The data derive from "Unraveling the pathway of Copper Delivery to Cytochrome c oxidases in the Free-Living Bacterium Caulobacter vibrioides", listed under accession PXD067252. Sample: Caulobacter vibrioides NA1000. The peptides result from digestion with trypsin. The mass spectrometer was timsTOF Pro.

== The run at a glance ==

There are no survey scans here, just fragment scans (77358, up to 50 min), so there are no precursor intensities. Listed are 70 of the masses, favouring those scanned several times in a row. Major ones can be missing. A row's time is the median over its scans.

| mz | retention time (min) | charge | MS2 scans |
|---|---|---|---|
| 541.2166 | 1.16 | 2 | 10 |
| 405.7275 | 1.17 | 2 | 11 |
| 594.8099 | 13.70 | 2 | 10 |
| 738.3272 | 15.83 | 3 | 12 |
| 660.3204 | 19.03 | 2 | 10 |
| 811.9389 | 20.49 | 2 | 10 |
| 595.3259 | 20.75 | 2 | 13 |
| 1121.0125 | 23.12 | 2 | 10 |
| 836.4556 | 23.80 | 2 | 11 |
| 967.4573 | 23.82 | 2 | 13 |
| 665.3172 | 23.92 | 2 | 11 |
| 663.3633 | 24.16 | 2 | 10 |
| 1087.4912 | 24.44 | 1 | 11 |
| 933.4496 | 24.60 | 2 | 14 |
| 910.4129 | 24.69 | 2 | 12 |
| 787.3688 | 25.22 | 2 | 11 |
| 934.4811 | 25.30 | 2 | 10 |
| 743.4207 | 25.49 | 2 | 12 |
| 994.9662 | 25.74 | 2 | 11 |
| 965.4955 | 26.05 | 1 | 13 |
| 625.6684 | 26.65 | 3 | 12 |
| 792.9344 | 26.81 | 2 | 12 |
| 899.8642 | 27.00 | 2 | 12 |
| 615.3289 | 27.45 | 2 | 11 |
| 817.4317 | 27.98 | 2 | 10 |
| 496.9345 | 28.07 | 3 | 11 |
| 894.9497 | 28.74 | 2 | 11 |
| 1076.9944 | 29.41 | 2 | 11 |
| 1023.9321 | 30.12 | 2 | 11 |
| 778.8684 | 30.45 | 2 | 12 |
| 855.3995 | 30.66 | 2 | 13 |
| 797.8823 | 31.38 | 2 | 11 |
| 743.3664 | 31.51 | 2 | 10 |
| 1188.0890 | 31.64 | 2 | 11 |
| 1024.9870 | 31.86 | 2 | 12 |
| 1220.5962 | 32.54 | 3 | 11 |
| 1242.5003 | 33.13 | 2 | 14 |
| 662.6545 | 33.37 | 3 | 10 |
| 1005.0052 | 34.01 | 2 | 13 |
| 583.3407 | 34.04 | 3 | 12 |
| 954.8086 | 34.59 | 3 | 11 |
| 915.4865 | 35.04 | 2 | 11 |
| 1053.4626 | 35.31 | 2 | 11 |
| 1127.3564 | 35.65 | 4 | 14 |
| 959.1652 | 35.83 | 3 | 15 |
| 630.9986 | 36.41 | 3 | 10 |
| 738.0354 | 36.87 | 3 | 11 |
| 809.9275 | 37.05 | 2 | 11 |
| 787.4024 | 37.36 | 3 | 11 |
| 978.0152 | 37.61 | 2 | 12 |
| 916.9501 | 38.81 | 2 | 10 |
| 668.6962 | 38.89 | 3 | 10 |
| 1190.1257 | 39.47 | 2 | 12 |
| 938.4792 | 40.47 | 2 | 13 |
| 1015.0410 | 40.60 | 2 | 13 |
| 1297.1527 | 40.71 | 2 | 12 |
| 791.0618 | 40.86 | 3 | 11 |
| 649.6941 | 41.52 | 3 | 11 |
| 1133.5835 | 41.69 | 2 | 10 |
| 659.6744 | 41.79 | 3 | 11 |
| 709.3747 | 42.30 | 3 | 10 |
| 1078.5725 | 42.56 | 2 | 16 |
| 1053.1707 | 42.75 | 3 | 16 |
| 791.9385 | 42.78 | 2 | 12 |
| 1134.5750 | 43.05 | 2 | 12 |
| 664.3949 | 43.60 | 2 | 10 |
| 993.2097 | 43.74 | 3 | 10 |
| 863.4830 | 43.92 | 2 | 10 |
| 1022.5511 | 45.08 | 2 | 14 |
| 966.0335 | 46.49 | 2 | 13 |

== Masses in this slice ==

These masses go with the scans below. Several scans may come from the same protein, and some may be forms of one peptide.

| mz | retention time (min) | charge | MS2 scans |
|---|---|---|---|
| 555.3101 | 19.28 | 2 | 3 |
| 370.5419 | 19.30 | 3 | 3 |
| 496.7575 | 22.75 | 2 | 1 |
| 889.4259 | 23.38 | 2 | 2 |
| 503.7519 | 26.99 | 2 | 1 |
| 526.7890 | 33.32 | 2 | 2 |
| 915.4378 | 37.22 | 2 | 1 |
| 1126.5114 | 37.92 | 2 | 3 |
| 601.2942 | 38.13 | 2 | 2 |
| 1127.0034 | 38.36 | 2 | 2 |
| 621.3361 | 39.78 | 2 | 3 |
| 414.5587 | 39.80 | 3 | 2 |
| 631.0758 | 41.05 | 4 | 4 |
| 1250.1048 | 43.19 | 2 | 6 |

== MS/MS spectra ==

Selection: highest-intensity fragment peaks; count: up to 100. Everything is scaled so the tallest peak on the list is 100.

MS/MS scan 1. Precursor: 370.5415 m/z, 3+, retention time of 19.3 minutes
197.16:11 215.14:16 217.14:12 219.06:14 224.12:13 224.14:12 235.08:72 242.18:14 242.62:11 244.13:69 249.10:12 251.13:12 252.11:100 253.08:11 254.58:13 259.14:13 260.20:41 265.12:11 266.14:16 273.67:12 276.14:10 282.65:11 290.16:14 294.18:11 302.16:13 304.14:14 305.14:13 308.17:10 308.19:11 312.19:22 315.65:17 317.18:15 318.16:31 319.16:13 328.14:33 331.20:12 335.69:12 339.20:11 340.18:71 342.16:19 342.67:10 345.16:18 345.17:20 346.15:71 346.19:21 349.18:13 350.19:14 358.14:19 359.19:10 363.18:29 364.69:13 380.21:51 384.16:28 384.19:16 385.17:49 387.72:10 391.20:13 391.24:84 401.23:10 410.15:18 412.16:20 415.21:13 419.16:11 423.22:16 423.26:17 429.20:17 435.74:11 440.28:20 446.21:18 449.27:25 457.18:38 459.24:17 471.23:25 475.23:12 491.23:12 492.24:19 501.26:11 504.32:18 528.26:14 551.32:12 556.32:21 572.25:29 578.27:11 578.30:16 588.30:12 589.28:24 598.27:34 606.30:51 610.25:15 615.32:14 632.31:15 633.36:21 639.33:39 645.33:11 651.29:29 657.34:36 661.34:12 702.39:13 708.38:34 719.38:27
Ion assignments: 260.20 y2, 391.24 y3, 504.32 y4, 633.36 y5, 317.18 y5^2, 252.11 b2, 380.21 b3, 606.30 b5, 719.38 b6, 235.08 b2-NH3, 363.18 b3-NH3, 459.24 b4-H2O, 589.28 b5-NH3, 224.12 a2, 578.30 a5, 340.18 PEI internal, 471.23 PEIM internal
Rank 1: NHKPEIMLK
Match confidence: firm
Protein: Aspartate--tRNA(Asp/Asn) ligase (aspS, Q9A734)

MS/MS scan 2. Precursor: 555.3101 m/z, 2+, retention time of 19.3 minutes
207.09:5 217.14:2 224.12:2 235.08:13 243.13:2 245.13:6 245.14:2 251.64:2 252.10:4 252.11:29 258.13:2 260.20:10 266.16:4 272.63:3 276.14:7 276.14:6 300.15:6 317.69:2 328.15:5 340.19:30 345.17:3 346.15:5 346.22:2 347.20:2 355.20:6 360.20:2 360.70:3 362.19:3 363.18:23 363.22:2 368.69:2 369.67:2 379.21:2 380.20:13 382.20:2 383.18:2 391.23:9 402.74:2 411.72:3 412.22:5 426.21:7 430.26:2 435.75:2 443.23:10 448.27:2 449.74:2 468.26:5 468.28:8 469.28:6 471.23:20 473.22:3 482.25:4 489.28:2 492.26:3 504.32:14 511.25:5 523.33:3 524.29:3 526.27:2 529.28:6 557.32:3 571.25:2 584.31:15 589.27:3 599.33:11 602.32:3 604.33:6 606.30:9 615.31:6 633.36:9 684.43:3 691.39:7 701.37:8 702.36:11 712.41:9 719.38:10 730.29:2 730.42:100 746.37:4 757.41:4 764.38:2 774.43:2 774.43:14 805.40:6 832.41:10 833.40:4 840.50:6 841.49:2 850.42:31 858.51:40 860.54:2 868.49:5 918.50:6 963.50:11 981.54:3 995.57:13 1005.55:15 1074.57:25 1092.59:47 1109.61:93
The same neutral mass as scan 1, in a different charge state and at about the same time. Shared peaks include that scan's b2, b3, b5, b6, y2, y3, y4 and y5.
Ion assignments: 260.20 y2, 391.23 y3, 504.32 y4, 633.36 y5, 730.42 y6, 858.51 y7, 995.57 y8, 252.11 b2, 380.20 b3, 606.30 b5, 719.38 b6, 360.20 b6^2, 850.42 b7, 963.50 b8, 482.25 b8^2, 712.41 y6-H2O, 840.50 y7-H2O, 841.49 y7-NH3, 489.28 y8-H2O^2, 235.08 b2-NH3, 362.19 b3-H2O, 363.18 b3-NH3, 589.27 b5-NH3, 701.37 b6-H2O, 702.36 b6-NH3, 832.41 b7-H2O, 833.40 b7-NH3, 224.12 a2, 691.39 a6, 1109.61 parent, 217.14 IM-CO internal, 245.13 IM internal, 266.16 HK internal, 340.19 PEI internal, 471.23 PEIM internal, 492.26 HKPE internal, 584.31 PEIML internal
Rank 1: NHKPEIMLK
Match confidence: firm
Protein: Aspartate--tRNA(Asp/Asn) ligase (aspS, Q9A734)

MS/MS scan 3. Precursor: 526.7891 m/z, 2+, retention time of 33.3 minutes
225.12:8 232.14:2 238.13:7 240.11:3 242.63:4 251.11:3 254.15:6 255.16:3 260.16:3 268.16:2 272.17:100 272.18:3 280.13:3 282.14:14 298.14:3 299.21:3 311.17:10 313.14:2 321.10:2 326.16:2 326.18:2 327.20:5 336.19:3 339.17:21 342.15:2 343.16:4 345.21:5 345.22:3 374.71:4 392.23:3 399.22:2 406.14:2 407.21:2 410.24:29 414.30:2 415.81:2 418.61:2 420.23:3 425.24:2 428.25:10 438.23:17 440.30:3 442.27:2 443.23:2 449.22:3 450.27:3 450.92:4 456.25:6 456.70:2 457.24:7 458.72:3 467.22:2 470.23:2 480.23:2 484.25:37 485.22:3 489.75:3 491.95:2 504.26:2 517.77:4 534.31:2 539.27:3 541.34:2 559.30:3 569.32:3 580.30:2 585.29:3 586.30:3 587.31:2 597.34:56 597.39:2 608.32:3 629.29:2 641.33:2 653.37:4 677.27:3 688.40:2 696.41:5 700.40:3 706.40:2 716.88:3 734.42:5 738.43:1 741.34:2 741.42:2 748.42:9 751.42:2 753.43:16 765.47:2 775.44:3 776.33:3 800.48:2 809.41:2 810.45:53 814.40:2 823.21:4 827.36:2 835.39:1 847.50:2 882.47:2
Ion assignments: 272.17 y2, 484.25 y4, 597.34 y5, 696.41 y6, 753.43 y7, 810.45 y8, 456.25 b5, 569.32 b6, 467.22 y4-NH3, 225.12 b2-H2O, 282.14 b3-H2O, 339.17 b4-H2O, 438.23 b5-H2O, 428.25 a5, 541.34 a6, 327.20 LGGV internal
Rank 1: ELGGVIPDPR
Match confidence: firm
Protein: Membrane-bound lytic murein transglycosylase B (CCNA_03431, A0A0H3CBK3)

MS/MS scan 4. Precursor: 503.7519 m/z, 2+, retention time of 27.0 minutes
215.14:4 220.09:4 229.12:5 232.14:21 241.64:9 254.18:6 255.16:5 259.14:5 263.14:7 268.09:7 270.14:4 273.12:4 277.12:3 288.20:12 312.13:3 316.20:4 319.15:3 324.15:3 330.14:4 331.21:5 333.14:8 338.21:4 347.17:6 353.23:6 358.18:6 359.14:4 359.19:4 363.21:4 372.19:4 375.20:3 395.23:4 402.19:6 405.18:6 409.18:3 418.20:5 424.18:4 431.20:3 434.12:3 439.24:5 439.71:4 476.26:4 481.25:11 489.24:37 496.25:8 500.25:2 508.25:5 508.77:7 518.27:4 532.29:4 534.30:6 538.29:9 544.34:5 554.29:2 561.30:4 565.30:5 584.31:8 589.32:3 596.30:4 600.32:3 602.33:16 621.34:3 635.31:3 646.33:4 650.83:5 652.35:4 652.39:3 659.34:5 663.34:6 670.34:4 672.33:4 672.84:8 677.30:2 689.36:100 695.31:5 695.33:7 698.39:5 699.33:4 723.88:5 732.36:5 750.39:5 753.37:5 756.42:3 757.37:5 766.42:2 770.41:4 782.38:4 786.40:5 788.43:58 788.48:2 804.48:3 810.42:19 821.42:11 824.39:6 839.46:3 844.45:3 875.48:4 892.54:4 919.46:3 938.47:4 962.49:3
Ion assignments: 232.14 y2, 347.17 y3, 418.20 y4, 489.24 y5, 602.33 y6, 689.36 y7, 788.43 y8, 919.46 y9, 405.18 b4, 518.27 b5, 330.14 y3-NH3, 584.31 y6-H2O, 672.33 y7-NH3, 770.41 y8-H2O, 500.25 b5-H2O
Rank 1: SMVSLAADGR
Match confidence: firm
Protein: Membrane-bound lytic murein transglycosylase B (CCNA_03431, A0A0H3CBK3)

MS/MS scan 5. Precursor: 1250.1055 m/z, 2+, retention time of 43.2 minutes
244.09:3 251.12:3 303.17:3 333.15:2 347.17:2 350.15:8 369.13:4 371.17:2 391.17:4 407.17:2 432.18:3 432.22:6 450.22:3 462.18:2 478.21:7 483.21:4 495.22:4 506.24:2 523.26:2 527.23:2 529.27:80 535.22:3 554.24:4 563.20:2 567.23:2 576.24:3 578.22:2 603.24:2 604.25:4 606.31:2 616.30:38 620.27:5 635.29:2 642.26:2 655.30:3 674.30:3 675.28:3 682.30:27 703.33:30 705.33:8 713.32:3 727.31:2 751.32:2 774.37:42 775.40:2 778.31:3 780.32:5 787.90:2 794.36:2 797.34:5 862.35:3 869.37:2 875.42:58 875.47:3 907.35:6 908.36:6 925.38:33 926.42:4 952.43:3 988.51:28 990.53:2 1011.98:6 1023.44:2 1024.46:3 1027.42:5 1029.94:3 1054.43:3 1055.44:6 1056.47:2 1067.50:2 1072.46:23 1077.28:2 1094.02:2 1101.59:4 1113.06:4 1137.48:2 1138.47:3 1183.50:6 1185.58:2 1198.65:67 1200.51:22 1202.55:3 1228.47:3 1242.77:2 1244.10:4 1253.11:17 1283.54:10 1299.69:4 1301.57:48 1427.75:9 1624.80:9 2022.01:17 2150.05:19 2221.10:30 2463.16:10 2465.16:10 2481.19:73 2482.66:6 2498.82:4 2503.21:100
Ion assignments: 303.17 y3, 432.22 y4, 529.27 y5, 616.30 y6, 703.33 y7, 774.37 y8, 875.42 y9, 988.51 y10, 1101.59 y11, 1198.65 y12, 1299.69 y13, 1427.75 y14, 787.90 y15^2, 2022.01 y19, 2150.05 y20, 2221.10 y21, 350.15 b3, 478.21 b4, 682.30 b6, 925.38 b8, 1072.46 b9, 1200.51 b10, 1301.57 b11, 1624.80 b14, 908.36 b8-NH3, 1054.43 b9-H2O, 1055.44 b9-NH3, 1183.50 b10-NH3, 1283.54 b11-H2O, 251.12 a2, 450.22 a4, 244.09 NE internal, 333.15 QGF internal, 347.17 FAQ internal
Rank 1: MFAQGFNEFQTPILTASSPEGAR
Match confidence: firm
Protein: Aspartate--tRNA(Asp/Asn) ligase (aspS, Q9A734)

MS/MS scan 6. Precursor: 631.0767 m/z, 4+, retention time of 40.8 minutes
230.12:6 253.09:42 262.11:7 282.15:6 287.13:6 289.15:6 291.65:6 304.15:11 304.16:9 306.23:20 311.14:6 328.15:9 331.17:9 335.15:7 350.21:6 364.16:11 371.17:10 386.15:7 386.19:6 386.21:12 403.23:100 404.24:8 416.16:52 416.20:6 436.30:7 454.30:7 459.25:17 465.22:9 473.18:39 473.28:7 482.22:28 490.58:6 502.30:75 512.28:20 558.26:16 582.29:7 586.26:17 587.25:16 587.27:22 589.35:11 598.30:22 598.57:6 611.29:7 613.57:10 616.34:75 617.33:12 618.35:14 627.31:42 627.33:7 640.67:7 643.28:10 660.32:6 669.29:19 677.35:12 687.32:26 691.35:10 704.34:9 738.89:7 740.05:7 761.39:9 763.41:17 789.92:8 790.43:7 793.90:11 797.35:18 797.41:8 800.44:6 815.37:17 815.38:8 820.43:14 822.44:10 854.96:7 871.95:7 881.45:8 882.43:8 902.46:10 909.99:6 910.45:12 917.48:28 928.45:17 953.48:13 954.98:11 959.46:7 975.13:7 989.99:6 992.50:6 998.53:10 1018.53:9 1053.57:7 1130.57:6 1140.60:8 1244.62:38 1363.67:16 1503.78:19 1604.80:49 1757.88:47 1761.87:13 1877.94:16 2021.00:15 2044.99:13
Ion assignments: 304.16 y2, 403.23 y3, 502.30 y4, 616.34 y5, 763.41 y6, 820.43 y7, 917.48 y8, 459.25 y8^2, 1018.53 y9, 1244.62 y11, 691.35 y12^2, 797.41 y14^2, 1053.57 y19^2, 253.09 b2, 416.16 b3, 473.18 b4, 586.26 b5, 687.32 b6, 815.37 b7, 928.45 b8, 1140.60 b10, 1503.78 b13, 1604.80 b14, 953.48 b17^2, 740.05 b20^3, 287.13 y2-NH3, 386.21 y3-NH3, 1363.67 y12-H2O, 738.89 y13-H2O^2, 669.29 b6-H2O, 335.15 b6-H2O^2, 797.35 b7-H2O, 910.45 b8-H2O, 793.90 b14-H2O^2, 558.26 a5, 328.15 PET internal, 364.16 HPE internal, 416.20 PGFN internal, 454.30 QLVL internal, 482.22 PETPG internal
Rank 1: DHYGLTQLVLHPETPGFNVVER
Match confidence: firm
Protein: Aspartate--tRNA(Asp/Asn) ligase (aspS, Q9A734)

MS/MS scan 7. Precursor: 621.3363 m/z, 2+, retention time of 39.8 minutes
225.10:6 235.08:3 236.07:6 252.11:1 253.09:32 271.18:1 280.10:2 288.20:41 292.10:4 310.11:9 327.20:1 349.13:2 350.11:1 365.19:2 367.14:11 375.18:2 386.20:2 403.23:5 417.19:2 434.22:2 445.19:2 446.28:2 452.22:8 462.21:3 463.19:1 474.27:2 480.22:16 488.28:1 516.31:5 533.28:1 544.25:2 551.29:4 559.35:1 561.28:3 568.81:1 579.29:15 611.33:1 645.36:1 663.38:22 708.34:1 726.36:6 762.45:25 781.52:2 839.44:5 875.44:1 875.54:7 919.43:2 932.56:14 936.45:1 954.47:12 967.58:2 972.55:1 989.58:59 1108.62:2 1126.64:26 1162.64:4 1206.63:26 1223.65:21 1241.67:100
Ion assignments: 288.20 y2, 403.23 y3, 516.31 y4, 663.38 y5, 762.45 y6, 875.54 y7, 932.56 y8, 989.58 y9, 1126.64 y10, 253.09 b2, 310.11 b3, 367.14 b4, 480.22 b5, 579.29 b6, 726.36 b7, 839.44 b8, 954.47 b9, 271.18 y2-NH3, 386.20 y3-NH3, 972.55 y9-NH3, 1108.62 y10-H2O, 235.08 b2-H2O, 292.10 b3-H2O, 349.13 b4-H2O, 462.21 b5-H2O, 561.28 b6-H2O, 708.34 b7-H2O, 936.45 b9-H2O, 225.10 a2, 452.22 a5, 551.29 a6, 1241.67 parent, 252.11 HGG internal, 327.20 GGLV internal, 365.19 HGGL internal
Rank 1: DHGGLVFIDLR
Match confidence: firm
Protein: Aspartate--tRNA(Asp/Asn) ligase (aspS, Q9A734)

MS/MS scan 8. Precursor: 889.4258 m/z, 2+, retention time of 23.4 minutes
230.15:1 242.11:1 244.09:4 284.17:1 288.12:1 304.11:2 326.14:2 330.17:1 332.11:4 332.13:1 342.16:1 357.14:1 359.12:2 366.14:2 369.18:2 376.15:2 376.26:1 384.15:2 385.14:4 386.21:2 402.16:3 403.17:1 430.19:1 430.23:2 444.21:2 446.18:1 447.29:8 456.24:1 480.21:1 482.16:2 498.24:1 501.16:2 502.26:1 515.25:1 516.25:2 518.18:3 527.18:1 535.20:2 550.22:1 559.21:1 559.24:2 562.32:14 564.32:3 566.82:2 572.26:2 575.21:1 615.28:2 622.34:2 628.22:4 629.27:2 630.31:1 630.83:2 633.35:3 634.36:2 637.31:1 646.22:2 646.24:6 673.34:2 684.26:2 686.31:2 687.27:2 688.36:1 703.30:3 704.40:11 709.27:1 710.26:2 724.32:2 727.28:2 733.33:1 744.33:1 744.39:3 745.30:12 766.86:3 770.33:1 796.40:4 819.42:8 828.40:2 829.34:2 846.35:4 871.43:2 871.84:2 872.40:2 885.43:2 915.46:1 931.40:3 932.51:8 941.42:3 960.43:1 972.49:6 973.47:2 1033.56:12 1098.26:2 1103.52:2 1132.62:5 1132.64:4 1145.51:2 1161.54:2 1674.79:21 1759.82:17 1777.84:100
Ion assignments: -
Rank 1: unidentified

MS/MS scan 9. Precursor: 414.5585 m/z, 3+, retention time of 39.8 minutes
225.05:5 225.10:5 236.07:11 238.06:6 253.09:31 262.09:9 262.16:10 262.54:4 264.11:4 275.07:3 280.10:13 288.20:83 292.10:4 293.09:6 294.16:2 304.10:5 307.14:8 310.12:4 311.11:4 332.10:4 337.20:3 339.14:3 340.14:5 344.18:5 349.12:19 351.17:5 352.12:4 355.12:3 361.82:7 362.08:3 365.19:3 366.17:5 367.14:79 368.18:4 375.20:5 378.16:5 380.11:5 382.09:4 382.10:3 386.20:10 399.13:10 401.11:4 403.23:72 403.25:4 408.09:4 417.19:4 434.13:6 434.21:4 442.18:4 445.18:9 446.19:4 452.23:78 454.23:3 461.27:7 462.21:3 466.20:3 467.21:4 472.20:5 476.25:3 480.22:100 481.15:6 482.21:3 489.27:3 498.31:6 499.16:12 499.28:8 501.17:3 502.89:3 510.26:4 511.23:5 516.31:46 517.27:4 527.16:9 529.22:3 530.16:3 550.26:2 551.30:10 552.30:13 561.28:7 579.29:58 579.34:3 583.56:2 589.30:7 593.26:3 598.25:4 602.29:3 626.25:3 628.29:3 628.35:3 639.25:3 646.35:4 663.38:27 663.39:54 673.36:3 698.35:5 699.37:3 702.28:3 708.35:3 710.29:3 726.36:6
The same neutral mass as scan 7, in a different charge state and at about the same time. The peaks in common include scan 7's b4, b5, b6, b7, y2, y3, y4 and y5.
Ion assignments: 288.20 y2, 403.23 y3, 516.31 y4, 663.39 y5, 253.09 b2, 310.12 b3, 367.14 b4, 480.22 b5, 579.29 b6, 726.36 b7, 386.20 y3-NH3, 498.31 y4-H2O, 499.28 y4-NH3, 646.35 y5-NH3, 292.10 b3-H2O, 349.12 b4-H2O, 462.21 b5-H2O, 561.28 b6-H2O, 708.35 b7-H2O, 225.10 a2, 339.14 a4, 452.23 a5, 551.30 a6, 489.27 FIDL internal
Rank 1: DHGGLVFIDLR
Match confidence: firm
Protein: Aspartate--tRNA(Asp/Asn) ligase (aspS, Q9A734)

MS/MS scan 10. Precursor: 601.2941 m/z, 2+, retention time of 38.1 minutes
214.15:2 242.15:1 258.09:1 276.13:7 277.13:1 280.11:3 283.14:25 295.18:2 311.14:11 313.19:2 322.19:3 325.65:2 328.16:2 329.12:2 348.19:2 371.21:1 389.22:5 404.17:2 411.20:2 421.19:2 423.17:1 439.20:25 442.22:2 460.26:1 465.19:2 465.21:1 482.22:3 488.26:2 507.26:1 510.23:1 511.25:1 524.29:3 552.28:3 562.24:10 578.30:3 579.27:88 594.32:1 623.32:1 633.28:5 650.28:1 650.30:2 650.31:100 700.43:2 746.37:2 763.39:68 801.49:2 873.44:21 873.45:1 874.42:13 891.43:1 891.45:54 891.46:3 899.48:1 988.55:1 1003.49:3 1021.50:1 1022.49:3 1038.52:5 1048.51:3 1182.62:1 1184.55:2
Ion assignments: 322.19 y2, 482.22 y3, 579.27 y4, 650.31 y5, 325.65 y5^2, 763.39 y6, 891.45 y7, 1038.52 y8, 311.14 b2, 439.20 b3, 552.28 b4, 623.32 b5, 465.19 y3-NH3, 562.24 y4-NH3, 633.28 y5-NH3, 746.37 y6-NH3, 874.42 y7-NH3, 1021.50 y8-NH3, 511.25 y8-NH3^2, 421.19 b3-H2O, 283.14 a2, 411.20 a3, 242.15 QI internal, 258.09 PC(cam) internal, 276.13 FQ internal, 313.19 QIA internal, 389.22 FQI internal, 460.26 FQIA internal
Rank 1: YFQIAPC(cam)FR
Match confidence: firm
Protein: Aspartate--tRNA(Asp/Asn) ligase (aspS, Q9A734)

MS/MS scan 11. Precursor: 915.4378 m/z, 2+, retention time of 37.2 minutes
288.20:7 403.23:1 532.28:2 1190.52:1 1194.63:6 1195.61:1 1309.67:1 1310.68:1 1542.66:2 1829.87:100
Ion assignments: 288.20 y2, 403.23 y3, 532.28 y4, 1542.66 b12, 1190.52 y9-NH3, 1829.87 parent
Rank 1: YFQIAPC(cam)FRDEDLR
Match confidence: tentative
Protein: Aspartate--tRNA(Asp/Asn) ligase (aspS, Q9A734), if the peptide is right

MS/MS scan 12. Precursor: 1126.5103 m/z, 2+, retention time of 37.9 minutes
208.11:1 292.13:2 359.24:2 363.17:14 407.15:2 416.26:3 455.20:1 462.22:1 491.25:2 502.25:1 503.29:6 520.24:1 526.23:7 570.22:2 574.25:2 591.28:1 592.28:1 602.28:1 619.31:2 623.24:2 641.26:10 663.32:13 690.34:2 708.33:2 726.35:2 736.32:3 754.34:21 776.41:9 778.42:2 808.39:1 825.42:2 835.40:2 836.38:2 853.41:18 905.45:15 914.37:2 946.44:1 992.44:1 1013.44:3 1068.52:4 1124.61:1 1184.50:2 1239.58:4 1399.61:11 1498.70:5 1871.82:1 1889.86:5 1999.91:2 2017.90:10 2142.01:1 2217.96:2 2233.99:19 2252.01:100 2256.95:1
Ion assignments: 359.24 y3, 416.26 y4, 503.29 y5, 663.32 y6, 776.41 y7, 905.45 y8, 1068.52 y9, 1239.58 y11, 1399.61 y12, 1498.70 y13, 1889.86 y16, 2017.90 y17, 363.17 b3, 526.23 b4, 641.26 b5, 754.34 b6, 853.41 b7, 1013.44 b8, 1184.50 b10, 1871.82 y16-H2O, 1999.91 y17-H2O, 623.24 b5-H2O, 736.32 b6-H2O, 835.40 b7-H2O, 836.38 b7-NH3, 726.35 a6, 825.42 a7, 2252.01 parent, 292.13 YQ internal, 491.25 YDIV internal, 520.24 QYDI internal, 570.22 YQYD internal
Rank 1: AYQYDIVC(cam)NGYELC(cam)SGAIR
Match confidence: firm
Protein: Aspartate--tRNA(Asp/Asn) ligase (aspS, Q9A734)

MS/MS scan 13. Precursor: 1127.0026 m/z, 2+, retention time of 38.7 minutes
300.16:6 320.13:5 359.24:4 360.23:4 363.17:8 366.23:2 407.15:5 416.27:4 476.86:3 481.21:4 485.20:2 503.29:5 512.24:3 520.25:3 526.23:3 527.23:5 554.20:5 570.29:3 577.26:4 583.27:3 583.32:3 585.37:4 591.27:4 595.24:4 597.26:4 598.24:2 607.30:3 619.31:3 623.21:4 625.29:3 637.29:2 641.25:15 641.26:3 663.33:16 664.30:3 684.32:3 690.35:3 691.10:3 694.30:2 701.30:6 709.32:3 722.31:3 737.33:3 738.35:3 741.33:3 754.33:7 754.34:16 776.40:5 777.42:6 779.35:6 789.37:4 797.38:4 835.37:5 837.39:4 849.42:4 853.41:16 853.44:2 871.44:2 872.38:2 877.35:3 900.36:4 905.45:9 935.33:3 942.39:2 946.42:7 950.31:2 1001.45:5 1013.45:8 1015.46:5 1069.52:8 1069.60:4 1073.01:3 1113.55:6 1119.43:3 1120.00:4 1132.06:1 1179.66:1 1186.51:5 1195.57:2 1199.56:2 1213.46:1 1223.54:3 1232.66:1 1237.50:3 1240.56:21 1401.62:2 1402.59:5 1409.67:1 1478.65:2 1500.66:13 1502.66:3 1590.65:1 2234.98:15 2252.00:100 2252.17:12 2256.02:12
Ion assignments: 359.24 y3, 416.27 y4, 503.29 y5, 663.33 y6, 776.40 y7, 905.45 y8, 1240.56 y11, 363.17 b3, 526.23 b4, 641.25 b5, 754.34 b6, 853.41 b7, 1013.45 b8, 1590.65 b13, 1223.54 y11-NH3, 741.33 y13-H2O^2, 1001.45 y17-NH3^2
Rank 1: AYQYDIVC(cam)N(deam)GYELC(cam)SGAIR
Match confidence: tentative
Protein: Aspartate--tRNA(Asp/Asn) ligase (aspS, Q9A734), if the peptide is right

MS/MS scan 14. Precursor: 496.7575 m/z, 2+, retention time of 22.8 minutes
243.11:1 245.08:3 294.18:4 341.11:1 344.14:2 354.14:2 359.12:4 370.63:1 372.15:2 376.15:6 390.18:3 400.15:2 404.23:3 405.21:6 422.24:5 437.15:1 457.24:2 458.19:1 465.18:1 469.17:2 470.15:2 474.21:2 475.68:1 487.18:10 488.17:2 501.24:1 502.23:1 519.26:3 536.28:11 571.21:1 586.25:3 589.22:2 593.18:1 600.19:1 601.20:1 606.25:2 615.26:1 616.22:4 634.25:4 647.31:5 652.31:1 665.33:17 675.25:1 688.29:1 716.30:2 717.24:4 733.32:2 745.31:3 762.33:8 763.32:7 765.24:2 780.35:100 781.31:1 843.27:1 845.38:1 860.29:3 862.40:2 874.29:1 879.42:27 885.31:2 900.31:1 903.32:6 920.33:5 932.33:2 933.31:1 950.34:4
Ion assignments: 294.18 y2, 422.24 y3, 536.28 y4, 665.33 y5, 780.35 y6, 879.42 y7, 404.23 y3-H2O, 405.21 y3-NH3, 519.26 y4-NH3, 647.31 y5-H2O, 763.32 y6-NH3, 862.40 y7-NH3, 243.11 NQ internal, 245.08 DE internal, 341.11 DEN-H2O internal, 344.14 VDE internal, 354.14 ENQ-H2O internal, 359.12 DEN internal, 372.15 ENQ internal, 390.18 NQF internal, 458.19 VDEN internal, 487.18 DENQ internal
Rank 1: LVDENQFK
Match confidence: firm
Protein: Aspartate--tRNA(Asp/Asn) ligase (aspS, Q9A734)

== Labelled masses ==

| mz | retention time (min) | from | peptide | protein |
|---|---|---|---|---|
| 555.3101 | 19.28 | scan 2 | NHKPEIMLK | aspS |
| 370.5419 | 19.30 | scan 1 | NHKPEIMLK | aspS |
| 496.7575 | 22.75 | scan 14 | LVDENQFK | aspS |
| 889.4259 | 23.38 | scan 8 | not assigned | - |
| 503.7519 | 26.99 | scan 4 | SMVSLAADGR | Membrane-bound lytic murein transglycosylase B (A0A0H3CBK3) |
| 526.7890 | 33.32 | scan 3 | ELGGVIPDPR | Membrane-bound lytic murein transglycosylase B (A0A0H3CBK3) |
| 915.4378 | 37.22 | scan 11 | YFQIAPC(cam)FRDEDLR (uncertain) | aspS, if the peptide is right |
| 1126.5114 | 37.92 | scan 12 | AYQYDIVC(cam)NGYELC(cam)SGAIR | aspS |
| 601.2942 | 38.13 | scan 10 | YFQIAPC(cam)FR | aspS |
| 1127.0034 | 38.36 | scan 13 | AYQYDIVC(cam)N(deam)GYELC(cam)SGAIR (only a guess) | aspS, if the peptide is right |
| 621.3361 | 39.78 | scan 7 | DHGGLVFIDLR | aspS |
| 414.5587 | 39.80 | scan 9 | DHGGLVFIDLR | aspS |
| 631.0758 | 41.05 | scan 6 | DHYGLTQLVLHPETPGFNVVER | aspS |
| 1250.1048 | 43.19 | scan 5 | MFAQGFNEFQTPILTASSPEGAR | aspS |

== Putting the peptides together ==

- Scans 1, 2, 5, 6, 7, 9, 10, 12 and 14: 7 peptides of Aspartate--tRNA(Asp/Asn) ligase (aspS, Q9A734). These scans cover residues 32-64, 156-178, 213-221, 438-445 and 491-518 of its 609 residues. Scans 11 and 13 may belong here too.
- Scans 3 and 4: 2 peptides of Membrane-bound lytic murein transglycosylase B (CCNA_03431, A0A0H3CBK3). These scans cover residues 83-92 and 169-178 of its 433 residues.